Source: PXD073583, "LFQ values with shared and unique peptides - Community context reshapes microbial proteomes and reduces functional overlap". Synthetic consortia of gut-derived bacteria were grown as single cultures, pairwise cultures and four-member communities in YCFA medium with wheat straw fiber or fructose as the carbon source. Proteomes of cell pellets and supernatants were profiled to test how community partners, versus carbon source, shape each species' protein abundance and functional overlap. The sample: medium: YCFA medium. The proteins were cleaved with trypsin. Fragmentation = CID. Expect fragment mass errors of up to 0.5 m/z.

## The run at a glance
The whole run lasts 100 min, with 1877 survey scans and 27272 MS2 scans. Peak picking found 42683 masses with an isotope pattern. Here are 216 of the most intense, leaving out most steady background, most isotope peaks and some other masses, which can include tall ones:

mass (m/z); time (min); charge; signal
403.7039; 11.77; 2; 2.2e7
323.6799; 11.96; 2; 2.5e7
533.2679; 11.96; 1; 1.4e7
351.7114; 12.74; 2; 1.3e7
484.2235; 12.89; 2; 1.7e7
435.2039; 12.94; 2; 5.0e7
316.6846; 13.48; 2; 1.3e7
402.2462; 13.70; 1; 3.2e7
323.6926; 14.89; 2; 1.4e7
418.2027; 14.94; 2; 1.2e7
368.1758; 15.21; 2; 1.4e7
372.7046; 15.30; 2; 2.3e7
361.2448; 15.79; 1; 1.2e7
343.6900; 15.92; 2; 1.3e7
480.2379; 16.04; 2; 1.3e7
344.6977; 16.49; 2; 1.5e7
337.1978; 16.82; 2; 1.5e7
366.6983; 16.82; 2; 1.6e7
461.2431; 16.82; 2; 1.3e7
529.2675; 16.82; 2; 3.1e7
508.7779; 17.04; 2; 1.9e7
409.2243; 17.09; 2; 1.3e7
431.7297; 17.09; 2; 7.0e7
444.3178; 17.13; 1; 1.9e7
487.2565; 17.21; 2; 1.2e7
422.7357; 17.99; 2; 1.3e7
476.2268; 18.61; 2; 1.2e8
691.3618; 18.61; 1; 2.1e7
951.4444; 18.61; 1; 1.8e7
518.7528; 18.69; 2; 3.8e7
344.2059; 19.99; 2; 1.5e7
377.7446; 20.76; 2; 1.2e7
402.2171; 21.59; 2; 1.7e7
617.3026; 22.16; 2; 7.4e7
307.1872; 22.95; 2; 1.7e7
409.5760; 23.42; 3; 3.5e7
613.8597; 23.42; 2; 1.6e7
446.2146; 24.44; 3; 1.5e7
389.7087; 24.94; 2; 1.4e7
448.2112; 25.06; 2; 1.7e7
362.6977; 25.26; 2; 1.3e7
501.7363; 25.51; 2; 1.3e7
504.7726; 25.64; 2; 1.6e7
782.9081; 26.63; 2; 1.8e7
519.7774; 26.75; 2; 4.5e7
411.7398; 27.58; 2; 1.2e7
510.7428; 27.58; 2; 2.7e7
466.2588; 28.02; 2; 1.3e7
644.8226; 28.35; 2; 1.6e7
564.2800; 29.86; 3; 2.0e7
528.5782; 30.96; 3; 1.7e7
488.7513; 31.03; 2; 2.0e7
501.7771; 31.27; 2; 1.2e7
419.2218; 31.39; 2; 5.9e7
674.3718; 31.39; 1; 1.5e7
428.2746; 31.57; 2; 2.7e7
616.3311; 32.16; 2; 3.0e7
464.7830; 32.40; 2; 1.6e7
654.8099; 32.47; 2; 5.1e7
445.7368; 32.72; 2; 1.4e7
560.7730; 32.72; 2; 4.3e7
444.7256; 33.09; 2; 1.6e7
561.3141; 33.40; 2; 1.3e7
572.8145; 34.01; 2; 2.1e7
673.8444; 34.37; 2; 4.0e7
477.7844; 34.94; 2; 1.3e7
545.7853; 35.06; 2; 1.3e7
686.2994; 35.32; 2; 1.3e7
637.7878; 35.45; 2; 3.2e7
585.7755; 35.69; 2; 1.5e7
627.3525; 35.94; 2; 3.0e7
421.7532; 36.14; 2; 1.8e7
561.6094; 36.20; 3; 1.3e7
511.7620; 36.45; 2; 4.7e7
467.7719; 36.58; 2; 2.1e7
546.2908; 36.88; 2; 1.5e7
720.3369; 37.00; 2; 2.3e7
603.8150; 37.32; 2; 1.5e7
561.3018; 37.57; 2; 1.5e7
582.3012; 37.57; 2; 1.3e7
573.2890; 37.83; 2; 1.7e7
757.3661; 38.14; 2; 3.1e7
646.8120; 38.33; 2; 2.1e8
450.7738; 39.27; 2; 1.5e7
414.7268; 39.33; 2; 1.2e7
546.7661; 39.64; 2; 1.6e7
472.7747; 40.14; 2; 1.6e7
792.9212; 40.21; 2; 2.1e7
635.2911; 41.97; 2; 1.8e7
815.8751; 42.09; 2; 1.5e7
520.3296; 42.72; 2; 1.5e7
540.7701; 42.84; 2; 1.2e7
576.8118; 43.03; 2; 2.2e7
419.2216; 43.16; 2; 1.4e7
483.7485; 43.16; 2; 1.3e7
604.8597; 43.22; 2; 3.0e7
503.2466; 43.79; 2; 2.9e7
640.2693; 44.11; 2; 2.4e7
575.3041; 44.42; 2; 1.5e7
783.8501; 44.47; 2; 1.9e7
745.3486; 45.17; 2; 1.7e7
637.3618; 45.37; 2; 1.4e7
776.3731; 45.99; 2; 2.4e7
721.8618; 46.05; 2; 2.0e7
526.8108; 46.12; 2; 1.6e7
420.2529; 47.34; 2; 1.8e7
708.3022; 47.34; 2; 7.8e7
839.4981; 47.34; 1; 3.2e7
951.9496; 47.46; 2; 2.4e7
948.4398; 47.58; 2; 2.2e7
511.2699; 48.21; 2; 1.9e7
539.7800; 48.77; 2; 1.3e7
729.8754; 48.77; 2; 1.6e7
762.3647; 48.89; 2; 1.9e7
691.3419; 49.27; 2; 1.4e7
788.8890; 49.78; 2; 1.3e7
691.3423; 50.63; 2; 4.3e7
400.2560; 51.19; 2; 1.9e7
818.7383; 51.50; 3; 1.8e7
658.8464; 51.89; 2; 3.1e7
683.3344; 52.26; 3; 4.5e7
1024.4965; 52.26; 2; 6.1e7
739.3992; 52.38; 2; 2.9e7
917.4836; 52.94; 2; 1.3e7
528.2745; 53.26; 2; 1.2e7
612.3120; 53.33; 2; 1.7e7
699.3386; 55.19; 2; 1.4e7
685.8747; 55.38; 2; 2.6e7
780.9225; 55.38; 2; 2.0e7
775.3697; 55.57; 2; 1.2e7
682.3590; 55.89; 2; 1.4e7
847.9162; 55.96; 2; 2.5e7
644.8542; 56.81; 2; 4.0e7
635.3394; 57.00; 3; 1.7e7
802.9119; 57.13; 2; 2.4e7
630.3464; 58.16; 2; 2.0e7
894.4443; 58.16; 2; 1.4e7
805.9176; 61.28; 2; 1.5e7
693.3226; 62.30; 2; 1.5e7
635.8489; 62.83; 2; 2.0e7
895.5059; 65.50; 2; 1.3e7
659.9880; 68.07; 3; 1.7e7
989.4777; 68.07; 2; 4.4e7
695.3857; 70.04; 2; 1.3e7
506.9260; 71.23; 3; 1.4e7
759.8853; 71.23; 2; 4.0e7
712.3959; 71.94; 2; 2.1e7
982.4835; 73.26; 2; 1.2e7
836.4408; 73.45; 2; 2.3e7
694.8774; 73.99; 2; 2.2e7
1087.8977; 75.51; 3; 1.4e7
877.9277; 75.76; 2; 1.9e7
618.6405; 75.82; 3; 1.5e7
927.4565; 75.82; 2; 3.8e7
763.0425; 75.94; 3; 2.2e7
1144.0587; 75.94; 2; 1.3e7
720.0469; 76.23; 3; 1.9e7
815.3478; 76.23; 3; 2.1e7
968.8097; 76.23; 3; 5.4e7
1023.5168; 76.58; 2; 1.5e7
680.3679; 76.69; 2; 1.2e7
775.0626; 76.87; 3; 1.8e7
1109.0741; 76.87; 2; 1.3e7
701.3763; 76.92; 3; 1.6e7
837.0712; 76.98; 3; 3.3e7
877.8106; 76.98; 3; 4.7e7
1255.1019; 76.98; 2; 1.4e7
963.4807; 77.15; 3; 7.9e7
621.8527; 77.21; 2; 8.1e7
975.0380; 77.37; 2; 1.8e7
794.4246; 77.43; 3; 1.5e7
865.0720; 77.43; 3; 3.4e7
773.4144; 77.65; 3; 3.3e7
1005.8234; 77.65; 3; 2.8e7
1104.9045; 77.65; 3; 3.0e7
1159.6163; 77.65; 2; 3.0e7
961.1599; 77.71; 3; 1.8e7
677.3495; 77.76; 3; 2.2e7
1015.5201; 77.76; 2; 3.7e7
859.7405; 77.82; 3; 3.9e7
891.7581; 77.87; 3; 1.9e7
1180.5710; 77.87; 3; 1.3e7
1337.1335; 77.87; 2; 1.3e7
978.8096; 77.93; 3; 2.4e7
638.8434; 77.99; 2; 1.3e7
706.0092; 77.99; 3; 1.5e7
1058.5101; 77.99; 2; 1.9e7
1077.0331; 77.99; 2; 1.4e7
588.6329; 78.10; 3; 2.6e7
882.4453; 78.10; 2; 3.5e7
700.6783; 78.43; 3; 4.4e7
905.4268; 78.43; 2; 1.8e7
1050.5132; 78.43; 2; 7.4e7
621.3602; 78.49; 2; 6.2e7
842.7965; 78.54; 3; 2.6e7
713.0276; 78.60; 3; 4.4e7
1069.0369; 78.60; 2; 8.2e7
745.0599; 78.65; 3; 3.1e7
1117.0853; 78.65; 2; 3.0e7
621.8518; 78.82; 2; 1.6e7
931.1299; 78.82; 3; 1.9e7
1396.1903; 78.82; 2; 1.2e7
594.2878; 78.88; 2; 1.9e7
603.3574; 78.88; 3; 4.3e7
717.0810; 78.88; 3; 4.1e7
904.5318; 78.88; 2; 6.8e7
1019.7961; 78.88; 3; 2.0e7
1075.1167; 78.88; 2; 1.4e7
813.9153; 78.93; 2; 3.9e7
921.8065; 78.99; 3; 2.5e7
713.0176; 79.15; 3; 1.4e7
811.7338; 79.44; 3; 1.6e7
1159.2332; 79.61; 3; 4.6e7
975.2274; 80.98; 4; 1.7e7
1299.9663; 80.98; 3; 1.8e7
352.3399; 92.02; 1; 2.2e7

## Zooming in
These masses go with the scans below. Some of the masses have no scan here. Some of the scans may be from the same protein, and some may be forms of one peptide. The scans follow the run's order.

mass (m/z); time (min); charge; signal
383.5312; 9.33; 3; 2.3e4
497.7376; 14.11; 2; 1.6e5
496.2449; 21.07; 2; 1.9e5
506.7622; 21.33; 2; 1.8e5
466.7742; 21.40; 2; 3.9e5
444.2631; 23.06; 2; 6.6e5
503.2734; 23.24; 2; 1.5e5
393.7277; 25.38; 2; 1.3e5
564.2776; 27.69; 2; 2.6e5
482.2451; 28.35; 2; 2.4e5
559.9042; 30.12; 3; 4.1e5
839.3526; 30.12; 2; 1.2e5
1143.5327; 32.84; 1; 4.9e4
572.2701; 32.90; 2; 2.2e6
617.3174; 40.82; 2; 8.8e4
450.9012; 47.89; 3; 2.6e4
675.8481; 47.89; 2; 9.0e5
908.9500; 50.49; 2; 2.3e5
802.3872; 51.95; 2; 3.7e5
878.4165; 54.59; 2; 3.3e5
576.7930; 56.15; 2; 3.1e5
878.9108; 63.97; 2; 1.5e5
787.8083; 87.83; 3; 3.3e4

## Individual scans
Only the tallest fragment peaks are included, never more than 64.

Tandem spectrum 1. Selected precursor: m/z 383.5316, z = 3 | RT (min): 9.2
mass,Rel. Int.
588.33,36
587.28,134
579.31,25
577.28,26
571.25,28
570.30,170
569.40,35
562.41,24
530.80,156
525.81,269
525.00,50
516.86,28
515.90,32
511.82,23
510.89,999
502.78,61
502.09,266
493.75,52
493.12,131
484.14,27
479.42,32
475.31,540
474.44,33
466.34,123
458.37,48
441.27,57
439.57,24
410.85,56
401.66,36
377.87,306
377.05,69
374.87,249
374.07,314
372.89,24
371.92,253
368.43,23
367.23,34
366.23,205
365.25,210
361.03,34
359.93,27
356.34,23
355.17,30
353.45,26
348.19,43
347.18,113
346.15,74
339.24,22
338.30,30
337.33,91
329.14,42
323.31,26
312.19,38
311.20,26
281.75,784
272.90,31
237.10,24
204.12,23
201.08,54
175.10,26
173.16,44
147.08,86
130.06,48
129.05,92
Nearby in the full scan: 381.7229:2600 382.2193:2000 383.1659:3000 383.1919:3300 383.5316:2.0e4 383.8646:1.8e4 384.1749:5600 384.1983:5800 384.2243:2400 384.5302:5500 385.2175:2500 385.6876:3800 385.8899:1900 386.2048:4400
Peptide candidates: {"KAEEESKAEK": 0.99}
Marked peaks:
m/z 129.05: y1-H2O
m/z 147.08: y1
m/z 281.75: y5²⁺
m/z 337.33: y6-H2O²⁺ or b6²⁺
m/z 347.18: y3
m/z 377.87: parent-H2O³⁺
m/z 466.34: y8-H2O²⁺
m/z 475.31: y4
m/z 510.89: y9²⁺
m/z 562.41: y5
m/z 587.28: b5
m/z 588.33: b5 13C

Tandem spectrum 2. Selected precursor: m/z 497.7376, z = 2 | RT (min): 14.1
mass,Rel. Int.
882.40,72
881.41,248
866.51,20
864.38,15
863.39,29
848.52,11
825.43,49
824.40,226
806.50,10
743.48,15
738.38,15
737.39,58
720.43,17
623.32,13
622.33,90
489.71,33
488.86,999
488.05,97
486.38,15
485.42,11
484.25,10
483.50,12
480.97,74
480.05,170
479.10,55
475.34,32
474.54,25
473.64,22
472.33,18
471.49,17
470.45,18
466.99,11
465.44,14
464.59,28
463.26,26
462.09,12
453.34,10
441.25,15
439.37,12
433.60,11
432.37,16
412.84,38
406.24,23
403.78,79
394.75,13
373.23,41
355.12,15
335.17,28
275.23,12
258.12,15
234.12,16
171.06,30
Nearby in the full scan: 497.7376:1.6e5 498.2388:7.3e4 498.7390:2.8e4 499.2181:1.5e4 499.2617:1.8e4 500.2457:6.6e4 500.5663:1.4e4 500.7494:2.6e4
Peptide candidates: {"IGSDESATSK": 0.99}
Marked peaks:
m/z 171.06: b2
m/z 335.17: y3
m/z 373.23: b4
m/z 403.78: y8-H2O²⁺
m/z 406.24: y4
m/z 412.84: y8²⁺
m/z 475.34: y5-H2O
m/z 488.86: parent-H2O²⁺
m/z 622.33: y6
m/z 623.32: y6 13C
m/z 737.39: y7
m/z 738.38: y7 13C
m/z 824.40: y8
m/z 825.43: y8 13C
m/z 863.39: y9-H2O
m/z 881.41: y9
m/z 882.40: y9 13C

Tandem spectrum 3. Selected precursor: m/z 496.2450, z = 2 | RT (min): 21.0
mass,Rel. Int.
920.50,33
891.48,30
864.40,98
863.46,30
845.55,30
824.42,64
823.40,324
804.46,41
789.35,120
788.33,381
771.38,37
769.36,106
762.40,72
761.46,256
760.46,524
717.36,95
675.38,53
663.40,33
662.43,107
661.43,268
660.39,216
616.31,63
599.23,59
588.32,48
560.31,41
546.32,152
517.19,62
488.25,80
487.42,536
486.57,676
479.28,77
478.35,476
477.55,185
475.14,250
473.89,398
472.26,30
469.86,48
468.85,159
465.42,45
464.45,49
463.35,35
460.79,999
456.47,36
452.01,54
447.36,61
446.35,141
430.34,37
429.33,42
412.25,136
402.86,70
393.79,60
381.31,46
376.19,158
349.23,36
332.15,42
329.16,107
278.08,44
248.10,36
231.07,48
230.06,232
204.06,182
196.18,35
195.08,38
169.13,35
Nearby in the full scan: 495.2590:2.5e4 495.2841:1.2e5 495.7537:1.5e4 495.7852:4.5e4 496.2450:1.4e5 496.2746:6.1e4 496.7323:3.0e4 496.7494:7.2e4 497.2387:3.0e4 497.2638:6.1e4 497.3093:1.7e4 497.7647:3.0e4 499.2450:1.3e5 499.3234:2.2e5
Peptide candidates: {"APYNAVGDGK": 0.99}
Marked peaks:
m/z 169.13: b2
m/z 204.06: y2
m/z 332.15: b3
m/z 376.19: y4
m/z 412.25: y8²⁺
m/z 429.33: b4-NH3
m/z 446.35: b4
m/z 460.79: y9²⁺
m/z 475.14: y5
m/z 517.19: b5
m/z 546.32: y6
m/z 588.32: a6
m/z 599.23: b6-NH3
m/z 616.31: b6
m/z 660.39: y7
m/z 771.38: b8-NH3
m/z 788.33: b8
m/z 789.35: b8 13C
m/z 823.40: y8
m/z 824.42: y8 13C
m/z 920.50: y9

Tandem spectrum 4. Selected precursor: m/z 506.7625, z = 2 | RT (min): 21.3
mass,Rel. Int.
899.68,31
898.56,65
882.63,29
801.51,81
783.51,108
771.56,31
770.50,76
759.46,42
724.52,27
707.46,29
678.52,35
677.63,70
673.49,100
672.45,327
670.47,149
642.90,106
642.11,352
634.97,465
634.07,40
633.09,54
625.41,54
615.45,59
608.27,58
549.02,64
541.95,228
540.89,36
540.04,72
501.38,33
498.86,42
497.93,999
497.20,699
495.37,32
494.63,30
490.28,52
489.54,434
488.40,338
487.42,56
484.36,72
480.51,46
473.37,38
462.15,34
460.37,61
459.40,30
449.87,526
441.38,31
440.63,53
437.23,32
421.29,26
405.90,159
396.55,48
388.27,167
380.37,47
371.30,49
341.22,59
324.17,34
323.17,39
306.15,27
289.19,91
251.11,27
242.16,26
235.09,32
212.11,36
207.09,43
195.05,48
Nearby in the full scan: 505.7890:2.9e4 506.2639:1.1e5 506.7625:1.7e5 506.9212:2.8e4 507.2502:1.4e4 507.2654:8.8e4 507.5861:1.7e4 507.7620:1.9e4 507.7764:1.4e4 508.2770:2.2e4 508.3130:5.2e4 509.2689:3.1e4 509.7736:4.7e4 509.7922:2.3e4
Peptide candidates: {"NPEGNIVNR": 0.99}
Marked peaks:
m/z 195.05: b2-NH3
m/z 212.11: b2
m/z 289.19: y2
m/z 323.17: b3-H2O
m/z 341.22: b3
m/z 371.30: y3-NH3
m/z 388.27: y3
m/z 449.87: y8²⁺
m/z 497.93: parent-H2O²⁺
m/z 501.38: y4
m/z 608.27: b6-NH3
m/z 615.45: y5
m/z 625.41: b6
m/z 672.45: y6
m/z 673.49: y6 13C
m/z 707.46: b7-NH3
m/z 724.52: b7
m/z 783.51: y7-H2O
m/z 801.51: y7
m/z 898.56: y8
m/z 899.68: y8 13C

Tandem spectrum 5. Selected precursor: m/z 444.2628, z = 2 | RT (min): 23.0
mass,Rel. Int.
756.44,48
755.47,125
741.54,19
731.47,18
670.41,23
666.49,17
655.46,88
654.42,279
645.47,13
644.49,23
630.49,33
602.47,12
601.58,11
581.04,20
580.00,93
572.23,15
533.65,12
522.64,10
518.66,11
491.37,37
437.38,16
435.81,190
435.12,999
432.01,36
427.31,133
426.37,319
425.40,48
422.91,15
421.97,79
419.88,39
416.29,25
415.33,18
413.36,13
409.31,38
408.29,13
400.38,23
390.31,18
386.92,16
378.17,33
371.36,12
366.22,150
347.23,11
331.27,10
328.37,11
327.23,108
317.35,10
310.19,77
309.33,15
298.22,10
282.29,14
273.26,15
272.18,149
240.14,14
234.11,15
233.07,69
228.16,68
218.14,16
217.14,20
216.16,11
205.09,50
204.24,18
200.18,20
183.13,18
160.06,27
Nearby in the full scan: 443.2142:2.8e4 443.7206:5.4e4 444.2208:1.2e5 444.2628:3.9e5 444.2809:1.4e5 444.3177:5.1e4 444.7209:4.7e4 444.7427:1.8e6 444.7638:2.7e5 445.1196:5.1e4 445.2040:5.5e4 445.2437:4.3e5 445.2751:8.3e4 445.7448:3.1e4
Peptide candidates: not identified

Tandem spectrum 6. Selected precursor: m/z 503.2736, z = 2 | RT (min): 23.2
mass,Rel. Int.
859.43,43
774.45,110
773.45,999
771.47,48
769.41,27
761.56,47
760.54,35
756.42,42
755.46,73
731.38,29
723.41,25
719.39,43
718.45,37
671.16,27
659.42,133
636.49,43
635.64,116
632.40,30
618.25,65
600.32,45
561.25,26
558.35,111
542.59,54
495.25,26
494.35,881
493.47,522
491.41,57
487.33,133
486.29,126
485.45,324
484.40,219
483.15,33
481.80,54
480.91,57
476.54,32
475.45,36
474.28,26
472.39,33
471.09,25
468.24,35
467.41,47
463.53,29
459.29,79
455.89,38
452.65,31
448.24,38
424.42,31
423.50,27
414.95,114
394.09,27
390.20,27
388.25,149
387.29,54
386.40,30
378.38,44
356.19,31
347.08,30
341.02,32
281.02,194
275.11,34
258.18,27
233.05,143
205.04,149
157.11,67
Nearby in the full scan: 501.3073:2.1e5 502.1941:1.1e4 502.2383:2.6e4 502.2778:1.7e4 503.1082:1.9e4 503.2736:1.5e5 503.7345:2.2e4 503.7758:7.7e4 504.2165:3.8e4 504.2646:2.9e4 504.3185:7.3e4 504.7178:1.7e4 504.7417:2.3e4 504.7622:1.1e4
Peptide candidates: {"TMNTAVIQK": 0.99}
Marked peaks:
m/z 205.04: a2
m/z 233.05: b2
m/z 258.18: y2-NH3
m/z 275.11: y2
m/z 347.08: b3
m/z 388.25: y3
m/z 448.24: b4
m/z 487.33: y4
m/z 494.35: parent-H2O²⁺
m/z 558.35: y5
m/z 600.32: b6-H2O
m/z 618.25: b6
m/z 659.42: y6
m/z 731.38: b7
m/z 755.46: y7-H2O
m/z 773.45: y7
m/z 774.45: y7 13C
m/z 859.43: b8

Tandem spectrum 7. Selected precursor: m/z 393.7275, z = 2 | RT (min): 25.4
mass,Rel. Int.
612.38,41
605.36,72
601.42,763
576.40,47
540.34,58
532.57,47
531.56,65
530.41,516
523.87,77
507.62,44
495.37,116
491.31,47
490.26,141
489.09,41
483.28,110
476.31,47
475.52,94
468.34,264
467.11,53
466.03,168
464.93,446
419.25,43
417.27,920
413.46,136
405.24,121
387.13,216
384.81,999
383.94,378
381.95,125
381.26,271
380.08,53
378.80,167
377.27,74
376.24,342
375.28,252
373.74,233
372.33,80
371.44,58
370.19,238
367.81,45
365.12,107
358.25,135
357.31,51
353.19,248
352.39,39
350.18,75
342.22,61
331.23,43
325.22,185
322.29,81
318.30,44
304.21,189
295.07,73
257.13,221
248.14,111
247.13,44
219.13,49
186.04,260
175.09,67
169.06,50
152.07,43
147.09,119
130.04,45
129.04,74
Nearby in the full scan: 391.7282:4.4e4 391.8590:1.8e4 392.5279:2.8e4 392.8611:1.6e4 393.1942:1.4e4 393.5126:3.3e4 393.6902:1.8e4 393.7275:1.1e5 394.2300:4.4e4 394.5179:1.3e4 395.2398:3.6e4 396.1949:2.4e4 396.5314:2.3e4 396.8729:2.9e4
Peptide candidates: {"ANALLER": 0.99}
Marked peaks:
m/z 169.06: b2-NH3
m/z 175.09: y1
m/z 186.04: b2
m/z 257.13: b3
m/z 304.21: y2
m/z 342.22: a4
m/z 353.19: b4-NH3
m/z 358.25: y6²⁺
m/z 370.19: b4
m/z 384.81: parent-H2O²⁺
m/z 417.27: y3
m/z 483.28: b5
m/z 530.41: y4
m/z 531.56: y4 13C
m/z 601.42: y5
m/z 612.38: b6

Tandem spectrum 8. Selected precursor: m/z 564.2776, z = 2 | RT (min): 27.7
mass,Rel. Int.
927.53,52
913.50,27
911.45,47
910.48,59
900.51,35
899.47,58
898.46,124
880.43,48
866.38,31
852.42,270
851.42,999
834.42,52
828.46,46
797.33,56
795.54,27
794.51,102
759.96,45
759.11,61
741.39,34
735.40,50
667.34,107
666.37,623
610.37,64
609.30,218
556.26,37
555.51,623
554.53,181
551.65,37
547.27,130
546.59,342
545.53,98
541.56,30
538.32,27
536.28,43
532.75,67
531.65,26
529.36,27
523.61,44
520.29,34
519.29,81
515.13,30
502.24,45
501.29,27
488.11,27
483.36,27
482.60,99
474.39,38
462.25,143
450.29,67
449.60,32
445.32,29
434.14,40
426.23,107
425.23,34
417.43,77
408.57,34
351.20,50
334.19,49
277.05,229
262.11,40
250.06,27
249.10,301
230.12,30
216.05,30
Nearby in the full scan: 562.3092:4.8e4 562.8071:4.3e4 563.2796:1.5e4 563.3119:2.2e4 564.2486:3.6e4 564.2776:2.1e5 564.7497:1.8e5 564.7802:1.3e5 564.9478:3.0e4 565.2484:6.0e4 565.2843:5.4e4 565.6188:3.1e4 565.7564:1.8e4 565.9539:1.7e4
Peptide candidates: {"YLGQGPSYSR": 0.99}
Marked peaks:
m/z 249.10: a2
m/z 262.11: y2
m/z 277.05: b2
m/z 334.19: b3
m/z 425.23: y3
m/z 426.23: y8²⁺
m/z 462.25: b4
m/z 501.29: b5-H2O
m/z 502.24: b5-NH3
m/z 519.29: b5
m/z 520.29: b5 13C
m/z 555.51: parent-H2O²⁺
m/z 609.30: y5
m/z 610.37: y5 13C
m/z 666.37: y6
m/z 667.34: y6 13C
m/z 794.51: y7
m/z 795.54: y7 13C
m/z 834.42: y8-NH3
m/z 851.42: y8
m/z 852.42: y8 13C
m/z 866.38: b8

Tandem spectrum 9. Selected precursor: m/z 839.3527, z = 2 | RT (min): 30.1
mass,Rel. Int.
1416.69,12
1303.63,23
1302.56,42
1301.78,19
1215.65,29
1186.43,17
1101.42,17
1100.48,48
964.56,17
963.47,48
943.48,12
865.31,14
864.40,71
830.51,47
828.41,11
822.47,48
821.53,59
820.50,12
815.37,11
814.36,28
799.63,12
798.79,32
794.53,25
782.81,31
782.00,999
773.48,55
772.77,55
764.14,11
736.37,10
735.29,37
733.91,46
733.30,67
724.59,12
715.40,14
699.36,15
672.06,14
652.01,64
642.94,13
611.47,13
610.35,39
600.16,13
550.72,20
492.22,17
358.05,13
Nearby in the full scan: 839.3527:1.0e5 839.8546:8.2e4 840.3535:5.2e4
Peptide candidates: {"DPYSDHVENETESR": 0.99}
Marked peaks:
m/z 492.22: y4
m/z 652.01: y11²⁺
m/z 733.30: y12²⁺
m/z 735.29: y6
m/z 736.37: y6 13C
m/z 782.00: y13²⁺
m/z 814.36: b7
m/z 815.37: b7 13C
m/z 830.51: parent-H2O²⁺
m/z 864.40: y7
m/z 865.31: y7 13C
m/z 963.47: y8
m/z 964.56: y8 13C
m/z 1100.48: y9
m/z 1101.42: y9 13C
m/z 1215.65: y10
m/z 1302.56: y11
m/z 1303.63: y11 13C

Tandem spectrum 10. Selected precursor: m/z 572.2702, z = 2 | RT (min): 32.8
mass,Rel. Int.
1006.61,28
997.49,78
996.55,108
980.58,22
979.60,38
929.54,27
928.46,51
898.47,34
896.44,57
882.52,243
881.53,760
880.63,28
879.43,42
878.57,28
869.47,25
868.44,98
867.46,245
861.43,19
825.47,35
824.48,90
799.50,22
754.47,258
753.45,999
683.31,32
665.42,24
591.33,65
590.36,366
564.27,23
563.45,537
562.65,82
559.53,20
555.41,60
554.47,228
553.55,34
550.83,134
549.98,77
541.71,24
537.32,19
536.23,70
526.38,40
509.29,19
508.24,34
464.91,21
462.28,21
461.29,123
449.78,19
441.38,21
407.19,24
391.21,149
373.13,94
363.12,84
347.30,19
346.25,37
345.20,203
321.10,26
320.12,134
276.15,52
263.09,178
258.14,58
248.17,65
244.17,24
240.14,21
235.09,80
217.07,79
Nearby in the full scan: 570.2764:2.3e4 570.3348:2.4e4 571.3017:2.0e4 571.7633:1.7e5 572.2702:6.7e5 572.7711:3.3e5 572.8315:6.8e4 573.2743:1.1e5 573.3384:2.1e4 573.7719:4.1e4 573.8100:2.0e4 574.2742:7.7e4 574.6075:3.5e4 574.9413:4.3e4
Peptide candidates: {"FDGAYENVTK": 0.99}
Marked peaks:
m/z 235.09: a2
m/z 248.17: y2
m/z 263.09: b2
m/z 320.12: b3
m/z 347.30: y3
m/z 373.13: b4-H2O
m/z 391.21: b4
m/z 441.38: y8²⁺
m/z 461.29: y4
m/z 462.28: y4 13C
m/z 536.23: b5-H2O
m/z 537.32: b5-H2O 13C
m/z 563.45: parent-H2O²⁺
m/z 590.36: y5
m/z 591.33: y5 13C
m/z 683.31: b6
m/z 753.45: y6
m/z 754.47: y6 13C
m/z 824.48: y7
m/z 825.47: y7 13C
m/z 879.43: b8-NH3
m/z 880.63: b8-NH3 13C
m/z 881.53: y8
m/z 882.52: y8 13C
m/z 896.44: b8
m/z 996.55: y9
m/z 997.49: b9

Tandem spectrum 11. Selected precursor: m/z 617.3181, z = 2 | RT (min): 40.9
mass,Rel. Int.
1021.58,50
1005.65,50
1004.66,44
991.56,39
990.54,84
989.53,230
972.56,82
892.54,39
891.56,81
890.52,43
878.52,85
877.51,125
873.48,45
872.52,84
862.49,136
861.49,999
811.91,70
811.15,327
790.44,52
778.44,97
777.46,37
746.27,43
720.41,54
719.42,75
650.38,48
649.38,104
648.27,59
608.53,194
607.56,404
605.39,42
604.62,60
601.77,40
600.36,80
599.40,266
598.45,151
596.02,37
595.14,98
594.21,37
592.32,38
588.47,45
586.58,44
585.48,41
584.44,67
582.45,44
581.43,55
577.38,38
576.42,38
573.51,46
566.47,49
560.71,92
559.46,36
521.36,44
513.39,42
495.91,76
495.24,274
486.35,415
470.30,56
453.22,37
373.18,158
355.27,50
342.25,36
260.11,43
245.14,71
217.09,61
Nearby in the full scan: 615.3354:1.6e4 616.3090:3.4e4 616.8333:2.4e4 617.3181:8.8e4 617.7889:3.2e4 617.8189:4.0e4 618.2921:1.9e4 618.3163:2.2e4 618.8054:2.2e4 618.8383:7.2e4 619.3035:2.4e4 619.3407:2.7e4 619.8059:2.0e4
Peptide candidates: {"IMQPNENFIK": 0.95}
Marked peaks:
m/z 217.09: a2
m/z 245.14: b2
m/z 260.11: y2
m/z 355.27: b3-H2O
m/z 373.18: b3
m/z 453.22: b4-NH3
m/z 470.30: b4
m/z 486.35: y8-H2O²⁺
m/z 495.24: y8²⁺
m/z 521.36: y4
m/z 560.71: y9²⁺
m/z 584.44: b5
m/z 861.49: y7
m/z 862.49: y7 13C
m/z 972.56: y8-NH3
m/z 989.53: y8
m/z 990.54: y8 13C

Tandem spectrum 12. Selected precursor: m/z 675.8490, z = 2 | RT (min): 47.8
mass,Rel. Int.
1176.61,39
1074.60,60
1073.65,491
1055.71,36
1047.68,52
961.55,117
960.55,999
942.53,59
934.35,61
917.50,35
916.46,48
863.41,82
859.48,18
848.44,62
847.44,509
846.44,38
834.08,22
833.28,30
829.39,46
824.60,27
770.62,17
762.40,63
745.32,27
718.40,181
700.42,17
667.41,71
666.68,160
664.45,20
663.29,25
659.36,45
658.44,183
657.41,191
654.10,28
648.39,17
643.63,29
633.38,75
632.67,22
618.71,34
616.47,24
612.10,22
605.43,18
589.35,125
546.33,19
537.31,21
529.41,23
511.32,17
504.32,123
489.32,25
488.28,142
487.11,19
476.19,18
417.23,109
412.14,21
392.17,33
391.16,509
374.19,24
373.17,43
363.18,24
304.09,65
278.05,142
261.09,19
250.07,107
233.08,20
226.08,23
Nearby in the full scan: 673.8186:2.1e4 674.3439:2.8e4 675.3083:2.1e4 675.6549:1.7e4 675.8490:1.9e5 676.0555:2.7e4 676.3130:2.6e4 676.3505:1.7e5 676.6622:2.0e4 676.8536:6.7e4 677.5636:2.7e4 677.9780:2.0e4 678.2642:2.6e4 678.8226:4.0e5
Peptide candidates: {"NYIIEETAIER": 0.99}
Marked peaks:
m/z 250.07: a2
m/z 261.09: b2-NH3
m/z 278.05: b2
m/z 304.09: y2
m/z 363.18: a3
m/z 373.17: b3-H2O
m/z 391.16: b3
m/z 392.17: b3 13C
m/z 417.23: y3
m/z 488.28: y4
m/z 489.32: y4 13C
m/z 504.32: b4
m/z 537.31: y9²⁺
m/z 589.35: y5
m/z 633.38: b5
m/z 666.68: parent-H2O²⁺
m/z 700.42: y6-H2O
m/z 718.40: y6
m/z 745.32: b6-NH3
m/z 762.40: b6
m/z 829.39: y7-H2O
m/z 846.44: b7-NH3
m/z 847.44: y7
m/z 848.44: y7 13C
m/z 863.41: b7
m/z 916.46: b8-H2O
m/z 934.35: b8
m/z 942.53: y8-H2O
m/z 960.55: y8
m/z 961.55: y8 13C
m/z 1047.68: b9
m/z 1073.65: y9
m/z 1074.60: y9 13C
m/z 1176.61: b10

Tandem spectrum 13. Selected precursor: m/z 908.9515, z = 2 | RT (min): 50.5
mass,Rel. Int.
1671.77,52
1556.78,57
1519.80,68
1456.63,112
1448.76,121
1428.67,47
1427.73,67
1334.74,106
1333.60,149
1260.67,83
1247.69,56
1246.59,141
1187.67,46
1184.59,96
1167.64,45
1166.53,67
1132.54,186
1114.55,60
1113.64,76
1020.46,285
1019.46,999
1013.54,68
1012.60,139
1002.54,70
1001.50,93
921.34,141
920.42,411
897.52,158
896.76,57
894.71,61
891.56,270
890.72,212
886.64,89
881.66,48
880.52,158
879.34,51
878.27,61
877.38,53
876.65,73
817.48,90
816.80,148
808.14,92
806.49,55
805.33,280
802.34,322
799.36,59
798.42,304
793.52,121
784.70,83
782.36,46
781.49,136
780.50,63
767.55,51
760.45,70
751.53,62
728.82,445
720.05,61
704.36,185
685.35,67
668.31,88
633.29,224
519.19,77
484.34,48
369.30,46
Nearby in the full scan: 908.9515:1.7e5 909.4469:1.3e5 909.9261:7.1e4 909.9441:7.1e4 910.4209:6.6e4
Peptide candidates: {"ALLADSNIVDTANEENK": 0.99}
Marked peaks:
m/z 369.30: b4
m/z 484.34: b5
m/z 519.19: y4
m/z 633.29: y5
m/z 668.31: b7-NH3
m/z 685.35: b7
m/z 704.36: y6
m/z 760.45: y14²⁺
m/z 780.50: b8-H2O
m/z 781.49: b8-NH3
m/z 782.36: b8-NH3 13C
m/z 798.42: b8
m/z 799.36: b8 13C
m/z 805.33: y7
m/z 806.49: y7 13C
m/z 816.80: y15²⁺
m/z 880.52: b9-NH3
m/z 881.66: b9-NH3 13C
m/z 897.52: b9
m/z 920.42: y8
m/z 921.34: y8 13C
m/z 1001.50: y9-H2O
m/z 1002.54: y9-H2O 13C
m/z 1012.60: b10
m/z 1013.54: b10 13C
m/z 1019.46: y9
m/z 1020.46: y9 13C
m/z 1113.64: b11
m/z 1132.54: y10
m/z 1166.53: b12-H2O
m/z 1184.59: b12
m/z 1246.59: y11
m/z 1247.69: y11 13C
m/z 1333.60: y12
m/z 1334.74: y12 13C
m/z 1427.73: b14
m/z 1428.67: b14 13C
m/z 1448.76: y13
m/z 1519.80: y14
m/z 1556.78: b15

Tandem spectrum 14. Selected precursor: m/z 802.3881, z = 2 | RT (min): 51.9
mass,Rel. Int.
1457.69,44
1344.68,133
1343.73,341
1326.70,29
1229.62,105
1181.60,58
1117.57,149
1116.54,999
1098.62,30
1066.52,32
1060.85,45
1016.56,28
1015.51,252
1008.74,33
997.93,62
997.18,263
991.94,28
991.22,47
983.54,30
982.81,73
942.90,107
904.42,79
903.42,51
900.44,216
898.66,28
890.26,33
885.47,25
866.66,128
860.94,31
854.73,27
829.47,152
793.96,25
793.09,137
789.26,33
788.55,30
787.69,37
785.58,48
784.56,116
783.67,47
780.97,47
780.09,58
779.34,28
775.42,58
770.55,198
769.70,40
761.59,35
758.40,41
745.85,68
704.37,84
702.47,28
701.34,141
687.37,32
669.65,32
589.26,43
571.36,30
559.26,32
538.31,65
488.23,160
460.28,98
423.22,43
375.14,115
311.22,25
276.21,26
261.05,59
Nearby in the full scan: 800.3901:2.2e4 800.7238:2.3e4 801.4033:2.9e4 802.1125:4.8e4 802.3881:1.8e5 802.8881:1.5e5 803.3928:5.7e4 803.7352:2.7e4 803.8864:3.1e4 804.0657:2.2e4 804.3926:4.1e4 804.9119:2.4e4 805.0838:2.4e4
Peptide candidates: unknown

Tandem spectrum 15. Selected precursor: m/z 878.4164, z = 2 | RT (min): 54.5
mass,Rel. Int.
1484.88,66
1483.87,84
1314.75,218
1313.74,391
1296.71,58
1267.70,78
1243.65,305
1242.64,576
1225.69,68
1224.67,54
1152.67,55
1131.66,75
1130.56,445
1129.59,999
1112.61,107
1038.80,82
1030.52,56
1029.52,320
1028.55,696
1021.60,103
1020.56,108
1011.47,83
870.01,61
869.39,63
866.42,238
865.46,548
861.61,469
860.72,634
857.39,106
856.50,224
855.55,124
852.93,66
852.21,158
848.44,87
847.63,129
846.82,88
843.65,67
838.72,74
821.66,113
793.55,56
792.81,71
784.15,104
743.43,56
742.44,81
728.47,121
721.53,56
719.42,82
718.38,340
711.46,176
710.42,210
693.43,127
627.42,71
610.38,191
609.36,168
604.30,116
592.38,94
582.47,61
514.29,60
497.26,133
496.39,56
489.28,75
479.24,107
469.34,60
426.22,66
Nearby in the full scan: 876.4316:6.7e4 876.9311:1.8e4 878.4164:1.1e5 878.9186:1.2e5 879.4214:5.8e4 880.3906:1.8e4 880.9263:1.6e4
Peptide candidates: {"NGTGLALTYFNDNNNK": 0.99}
Marked peaks:
m/z 426.22: b5-NH3
m/z 489.28: y4
m/z 496.39: b6-H2O
m/z 497.26: b6-NH3
m/z 514.29: b6
m/z 604.30: y5
m/z 609.36: b7-H2O
m/z 610.38: b7-NH3
m/z 627.42: b7
m/z 710.42: b8-H2O
m/z 718.38: y6
m/z 719.42: y6 13C
m/z 728.47: b8
m/z 742.44: y13²⁺
m/z 784.15: y14-H2O²⁺
m/z 821.66: y15²⁺
m/z 865.46: y7
m/z 866.42: y7 13C
m/z 869.39: parent-H2O²⁺
m/z 1011.47: y8-NH3
m/z 1020.56: b10-H2O
m/z 1028.55: y8
m/z 1029.52: y8 13C
m/z 1112.61: y9-NH3
m/z 1129.59: y9
m/z 1130.56: y9 13C
m/z 1152.67: b11
m/z 1224.67: y10-H2O
m/z 1225.69: y10-NH3
m/z 1242.64: y10
m/z 1243.65: y10 13C
m/z 1267.70: b12
m/z 1296.71: y11-NH3
m/z 1313.74: y11
m/z 1314.75: y11 13C
m/z 1483.87: y13
m/z 1484.88: y13 13C

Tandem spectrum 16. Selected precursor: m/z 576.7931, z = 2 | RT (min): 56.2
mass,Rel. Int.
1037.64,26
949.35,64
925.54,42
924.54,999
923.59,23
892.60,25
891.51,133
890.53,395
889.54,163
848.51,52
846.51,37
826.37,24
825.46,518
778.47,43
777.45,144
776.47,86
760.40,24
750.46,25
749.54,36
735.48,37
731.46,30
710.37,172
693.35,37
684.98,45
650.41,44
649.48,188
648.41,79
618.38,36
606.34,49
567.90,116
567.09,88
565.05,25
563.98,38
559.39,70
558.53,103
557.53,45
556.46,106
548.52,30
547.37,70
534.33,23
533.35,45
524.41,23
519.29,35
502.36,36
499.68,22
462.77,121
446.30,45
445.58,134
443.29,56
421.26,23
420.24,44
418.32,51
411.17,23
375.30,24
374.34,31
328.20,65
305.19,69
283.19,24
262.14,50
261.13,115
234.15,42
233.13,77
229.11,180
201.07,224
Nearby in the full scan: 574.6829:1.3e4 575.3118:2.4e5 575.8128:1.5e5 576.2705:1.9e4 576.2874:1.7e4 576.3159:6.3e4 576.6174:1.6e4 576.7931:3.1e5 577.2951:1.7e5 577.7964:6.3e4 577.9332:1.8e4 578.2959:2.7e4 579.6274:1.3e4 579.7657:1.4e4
Peptide candidates: {"DIVDYELTGK": 0.99}
Marked peaks:
m/z 201.07: a2
m/z 229.11: b2
m/z 305.19: y3
m/z 328.20: b3
m/z 418.32: y4
m/z 443.29: b4
m/z 462.77: y8²⁺
m/z 519.29: y9²⁺
m/z 547.37: y5
m/z 548.52: y5 13C
m/z 567.90: parent-H2O²⁺
m/z 606.34: b5
m/z 693.35: y6-NH3
m/z 710.37: y6
m/z 735.48: b6
m/z 825.46: y7
m/z 826.37: y7 13C
m/z 848.51: b7
m/z 924.54: y8
m/z 925.54: y8 13C
m/z 1037.64: y9

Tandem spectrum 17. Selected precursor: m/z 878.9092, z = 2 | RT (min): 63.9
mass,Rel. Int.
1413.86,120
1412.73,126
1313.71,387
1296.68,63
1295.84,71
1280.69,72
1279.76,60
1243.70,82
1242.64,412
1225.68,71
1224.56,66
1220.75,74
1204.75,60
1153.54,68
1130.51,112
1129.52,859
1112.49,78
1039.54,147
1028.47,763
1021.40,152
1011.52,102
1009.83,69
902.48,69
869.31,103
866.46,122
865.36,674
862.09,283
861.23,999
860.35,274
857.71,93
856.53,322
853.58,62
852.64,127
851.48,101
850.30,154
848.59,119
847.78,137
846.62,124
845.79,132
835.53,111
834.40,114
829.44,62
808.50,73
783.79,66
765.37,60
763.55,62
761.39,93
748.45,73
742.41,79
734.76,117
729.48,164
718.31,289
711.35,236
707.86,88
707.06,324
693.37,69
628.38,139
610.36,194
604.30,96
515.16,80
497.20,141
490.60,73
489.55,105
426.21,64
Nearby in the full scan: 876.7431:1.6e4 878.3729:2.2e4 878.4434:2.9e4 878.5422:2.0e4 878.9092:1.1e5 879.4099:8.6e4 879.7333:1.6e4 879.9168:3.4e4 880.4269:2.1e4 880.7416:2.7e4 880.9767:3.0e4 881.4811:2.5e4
Against scan 15, this peptide measures about 0.99 Da heavier. The peaks in common include that scan's y5, y6, y7, y8, y9, y10, y11 and y13²⁺.
Peptide candidates: {"N(deam)GTGLALTYFNDNNNK": 0.98}
Marked peaks:
m/z 426.21: b5-H2O
m/z 497.20: b6-H2O
m/z 515.16: b6 or y8²⁺
m/z 604.30: y5
m/z 610.36: b7-H2O
m/z 628.38: b7
m/z 711.35: b8-H2O
m/z 718.31: y6
m/z 729.48: b8
m/z 742.41: y13²⁺
m/z 865.36: y7
m/z 866.46: y7 13C
m/z 1011.52: a10 or y8-NH3
m/z 1028.47: y8
m/z 1039.54: b10
m/z 1112.49: y9-NH3
m/z 1129.52: y9
m/z 1130.51: y9 13C
m/z 1153.54: b11
m/z 1224.56: y10-H2O
m/z 1225.68: y10-NH3
m/z 1242.64: y10
m/z 1243.70: y10 13C
m/z 1313.71: y11

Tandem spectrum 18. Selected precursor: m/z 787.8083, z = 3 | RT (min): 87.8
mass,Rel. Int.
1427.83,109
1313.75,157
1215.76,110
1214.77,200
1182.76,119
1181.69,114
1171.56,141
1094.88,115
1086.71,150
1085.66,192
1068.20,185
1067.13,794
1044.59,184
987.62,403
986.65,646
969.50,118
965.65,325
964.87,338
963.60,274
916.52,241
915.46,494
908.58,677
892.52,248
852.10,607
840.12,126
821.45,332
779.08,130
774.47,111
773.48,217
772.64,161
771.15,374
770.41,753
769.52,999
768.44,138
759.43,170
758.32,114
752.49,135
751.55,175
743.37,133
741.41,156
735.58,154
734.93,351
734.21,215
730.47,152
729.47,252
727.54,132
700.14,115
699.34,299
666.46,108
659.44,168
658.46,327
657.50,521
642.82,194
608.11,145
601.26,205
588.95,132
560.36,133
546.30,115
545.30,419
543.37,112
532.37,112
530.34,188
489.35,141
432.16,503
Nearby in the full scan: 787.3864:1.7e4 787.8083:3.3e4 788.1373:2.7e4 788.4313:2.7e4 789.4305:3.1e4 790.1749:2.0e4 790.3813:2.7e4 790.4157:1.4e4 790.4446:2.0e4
Peptide candidates: {"TAGIAFLITVLAILAAYLLQER picked at isotope +1": 0.90}
Marked peaks:
m/z 432.16: y3
m/z 543.37: b6-H2O
m/z 545.30: y4
m/z 546.30: y4 13C
m/z 658.46: y5
m/z 659.44: y5 13C
m/z 734.93: b15²⁺
m/z 769.52: b8-H2O
m/z 821.45: y6
m/z 852.10: b17²⁺
m/z 892.52: y7
m/z 908.58: b18²⁺
m/z 963.60: y8
m/z 1094.88: y20²⁺

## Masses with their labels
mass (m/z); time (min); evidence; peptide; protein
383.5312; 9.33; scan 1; KAEEESKAEK; Uncharacterized protein (A0A1M5PKH6)
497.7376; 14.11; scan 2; IGSDESATSK; Transposase DDE domain-containing protein (A0A1M6GT88)
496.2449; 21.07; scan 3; APYNAVGDGK; Polygalacturonase (A0A1M6B3J2)
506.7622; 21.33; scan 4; NPEGNIVNR; Polygalacturonase (A0A1M6B3J2)
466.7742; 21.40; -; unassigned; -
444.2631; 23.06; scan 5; unassigned; -
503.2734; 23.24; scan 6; TMNTAVIQK; Polygalacturonase (A0A1M6B3J2)
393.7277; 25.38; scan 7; ANALLER; Polysaccharide biosynthesis C-terminal domain-containing protein (A0A1M5PNY8)
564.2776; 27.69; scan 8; YLGQGPSYSR; Polysaccharide biosynthesis C-terminal domain-containing protein (A0A1M5PNY8)
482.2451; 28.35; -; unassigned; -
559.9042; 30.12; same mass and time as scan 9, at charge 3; DPYSDHVENETESR; Uncharacterized protein (A0A1M5PKH6)
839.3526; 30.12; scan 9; DPYSDHVENETESR; Uncharacterized protein (A0A1M5PKH6)
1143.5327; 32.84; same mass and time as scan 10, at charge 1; FDGAYENVTK; Uncharacterized protein (A0A1M5PKH6)
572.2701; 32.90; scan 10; FDGAYENVTK; Uncharacterized protein (A0A1M5PKH6)
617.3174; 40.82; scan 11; IMQPNENFIK; Transposase DDE domain-containing protein (A0A1M6GT88)
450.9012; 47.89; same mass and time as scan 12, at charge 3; NYIIEETAIER; Uncharacterized protein (A0A1M5PKH6)
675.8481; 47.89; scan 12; NYIIEETAIER; Uncharacterized protein (A0A1M5PKH6)
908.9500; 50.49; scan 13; ALLADSNIVDTANEENK; Polygalacturonase (A0A1M6B3J2)
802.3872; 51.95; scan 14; unassigned; -
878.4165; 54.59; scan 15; NGTGLALTYFNDNNNK; Uncharacterized protein (A0A1M5PKH6)
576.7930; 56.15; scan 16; DIVDYELTGK; Uncharacterized protein (A0A1M5PKH6)
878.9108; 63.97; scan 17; N(deam)GTGLALTYFNDNNNK; Uncharacterized protein (A0A1M5PKH6)
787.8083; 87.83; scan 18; TAGIAFLITVLAILAAYLLQER picked at isotope +1; Uncharacterized protein (A0A1M5PKH6)

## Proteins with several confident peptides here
- Scans 1, 9, 10, 12, 15, 16, 17 and 18: 7 peptides of Uncharacterized protein (SAMN02745229_00017, A0A1M5PKH6, Butyrivibrio fibrisolvens). These scans cover residues 198-211, 257-278, 306-331, 335-344, 347-357 and 453-462 of its 464 residues.
- Scans 2 and 11: 2 peptides of Transposase DDE domain-containing protein (SAMN02745229_04137, A0A1M6GT88, Butyrivibrio fibrisolvens). These scans cover residues 59-68 and 477-486 of its 579 residues.
- Scans 3, 4, 6 and 13: 4 peptides of Polygalacturonase (SAMN02745229_03080, A0A1M6B3J2, Butyrivibrio fibrisolvens). These scans cover residues 59-75, 97-115 and 333-341 of its 509 residues.
- Scans 7 and 8: 2 peptides of Polysaccharide biosynthesis C-terminal domain-containing protein (SAMN02745229_00048, A0A1M5PNY8, Butyrivibrio fibrisolvens). These scans cover residues 183-189 and 238-247 of its 534 residues.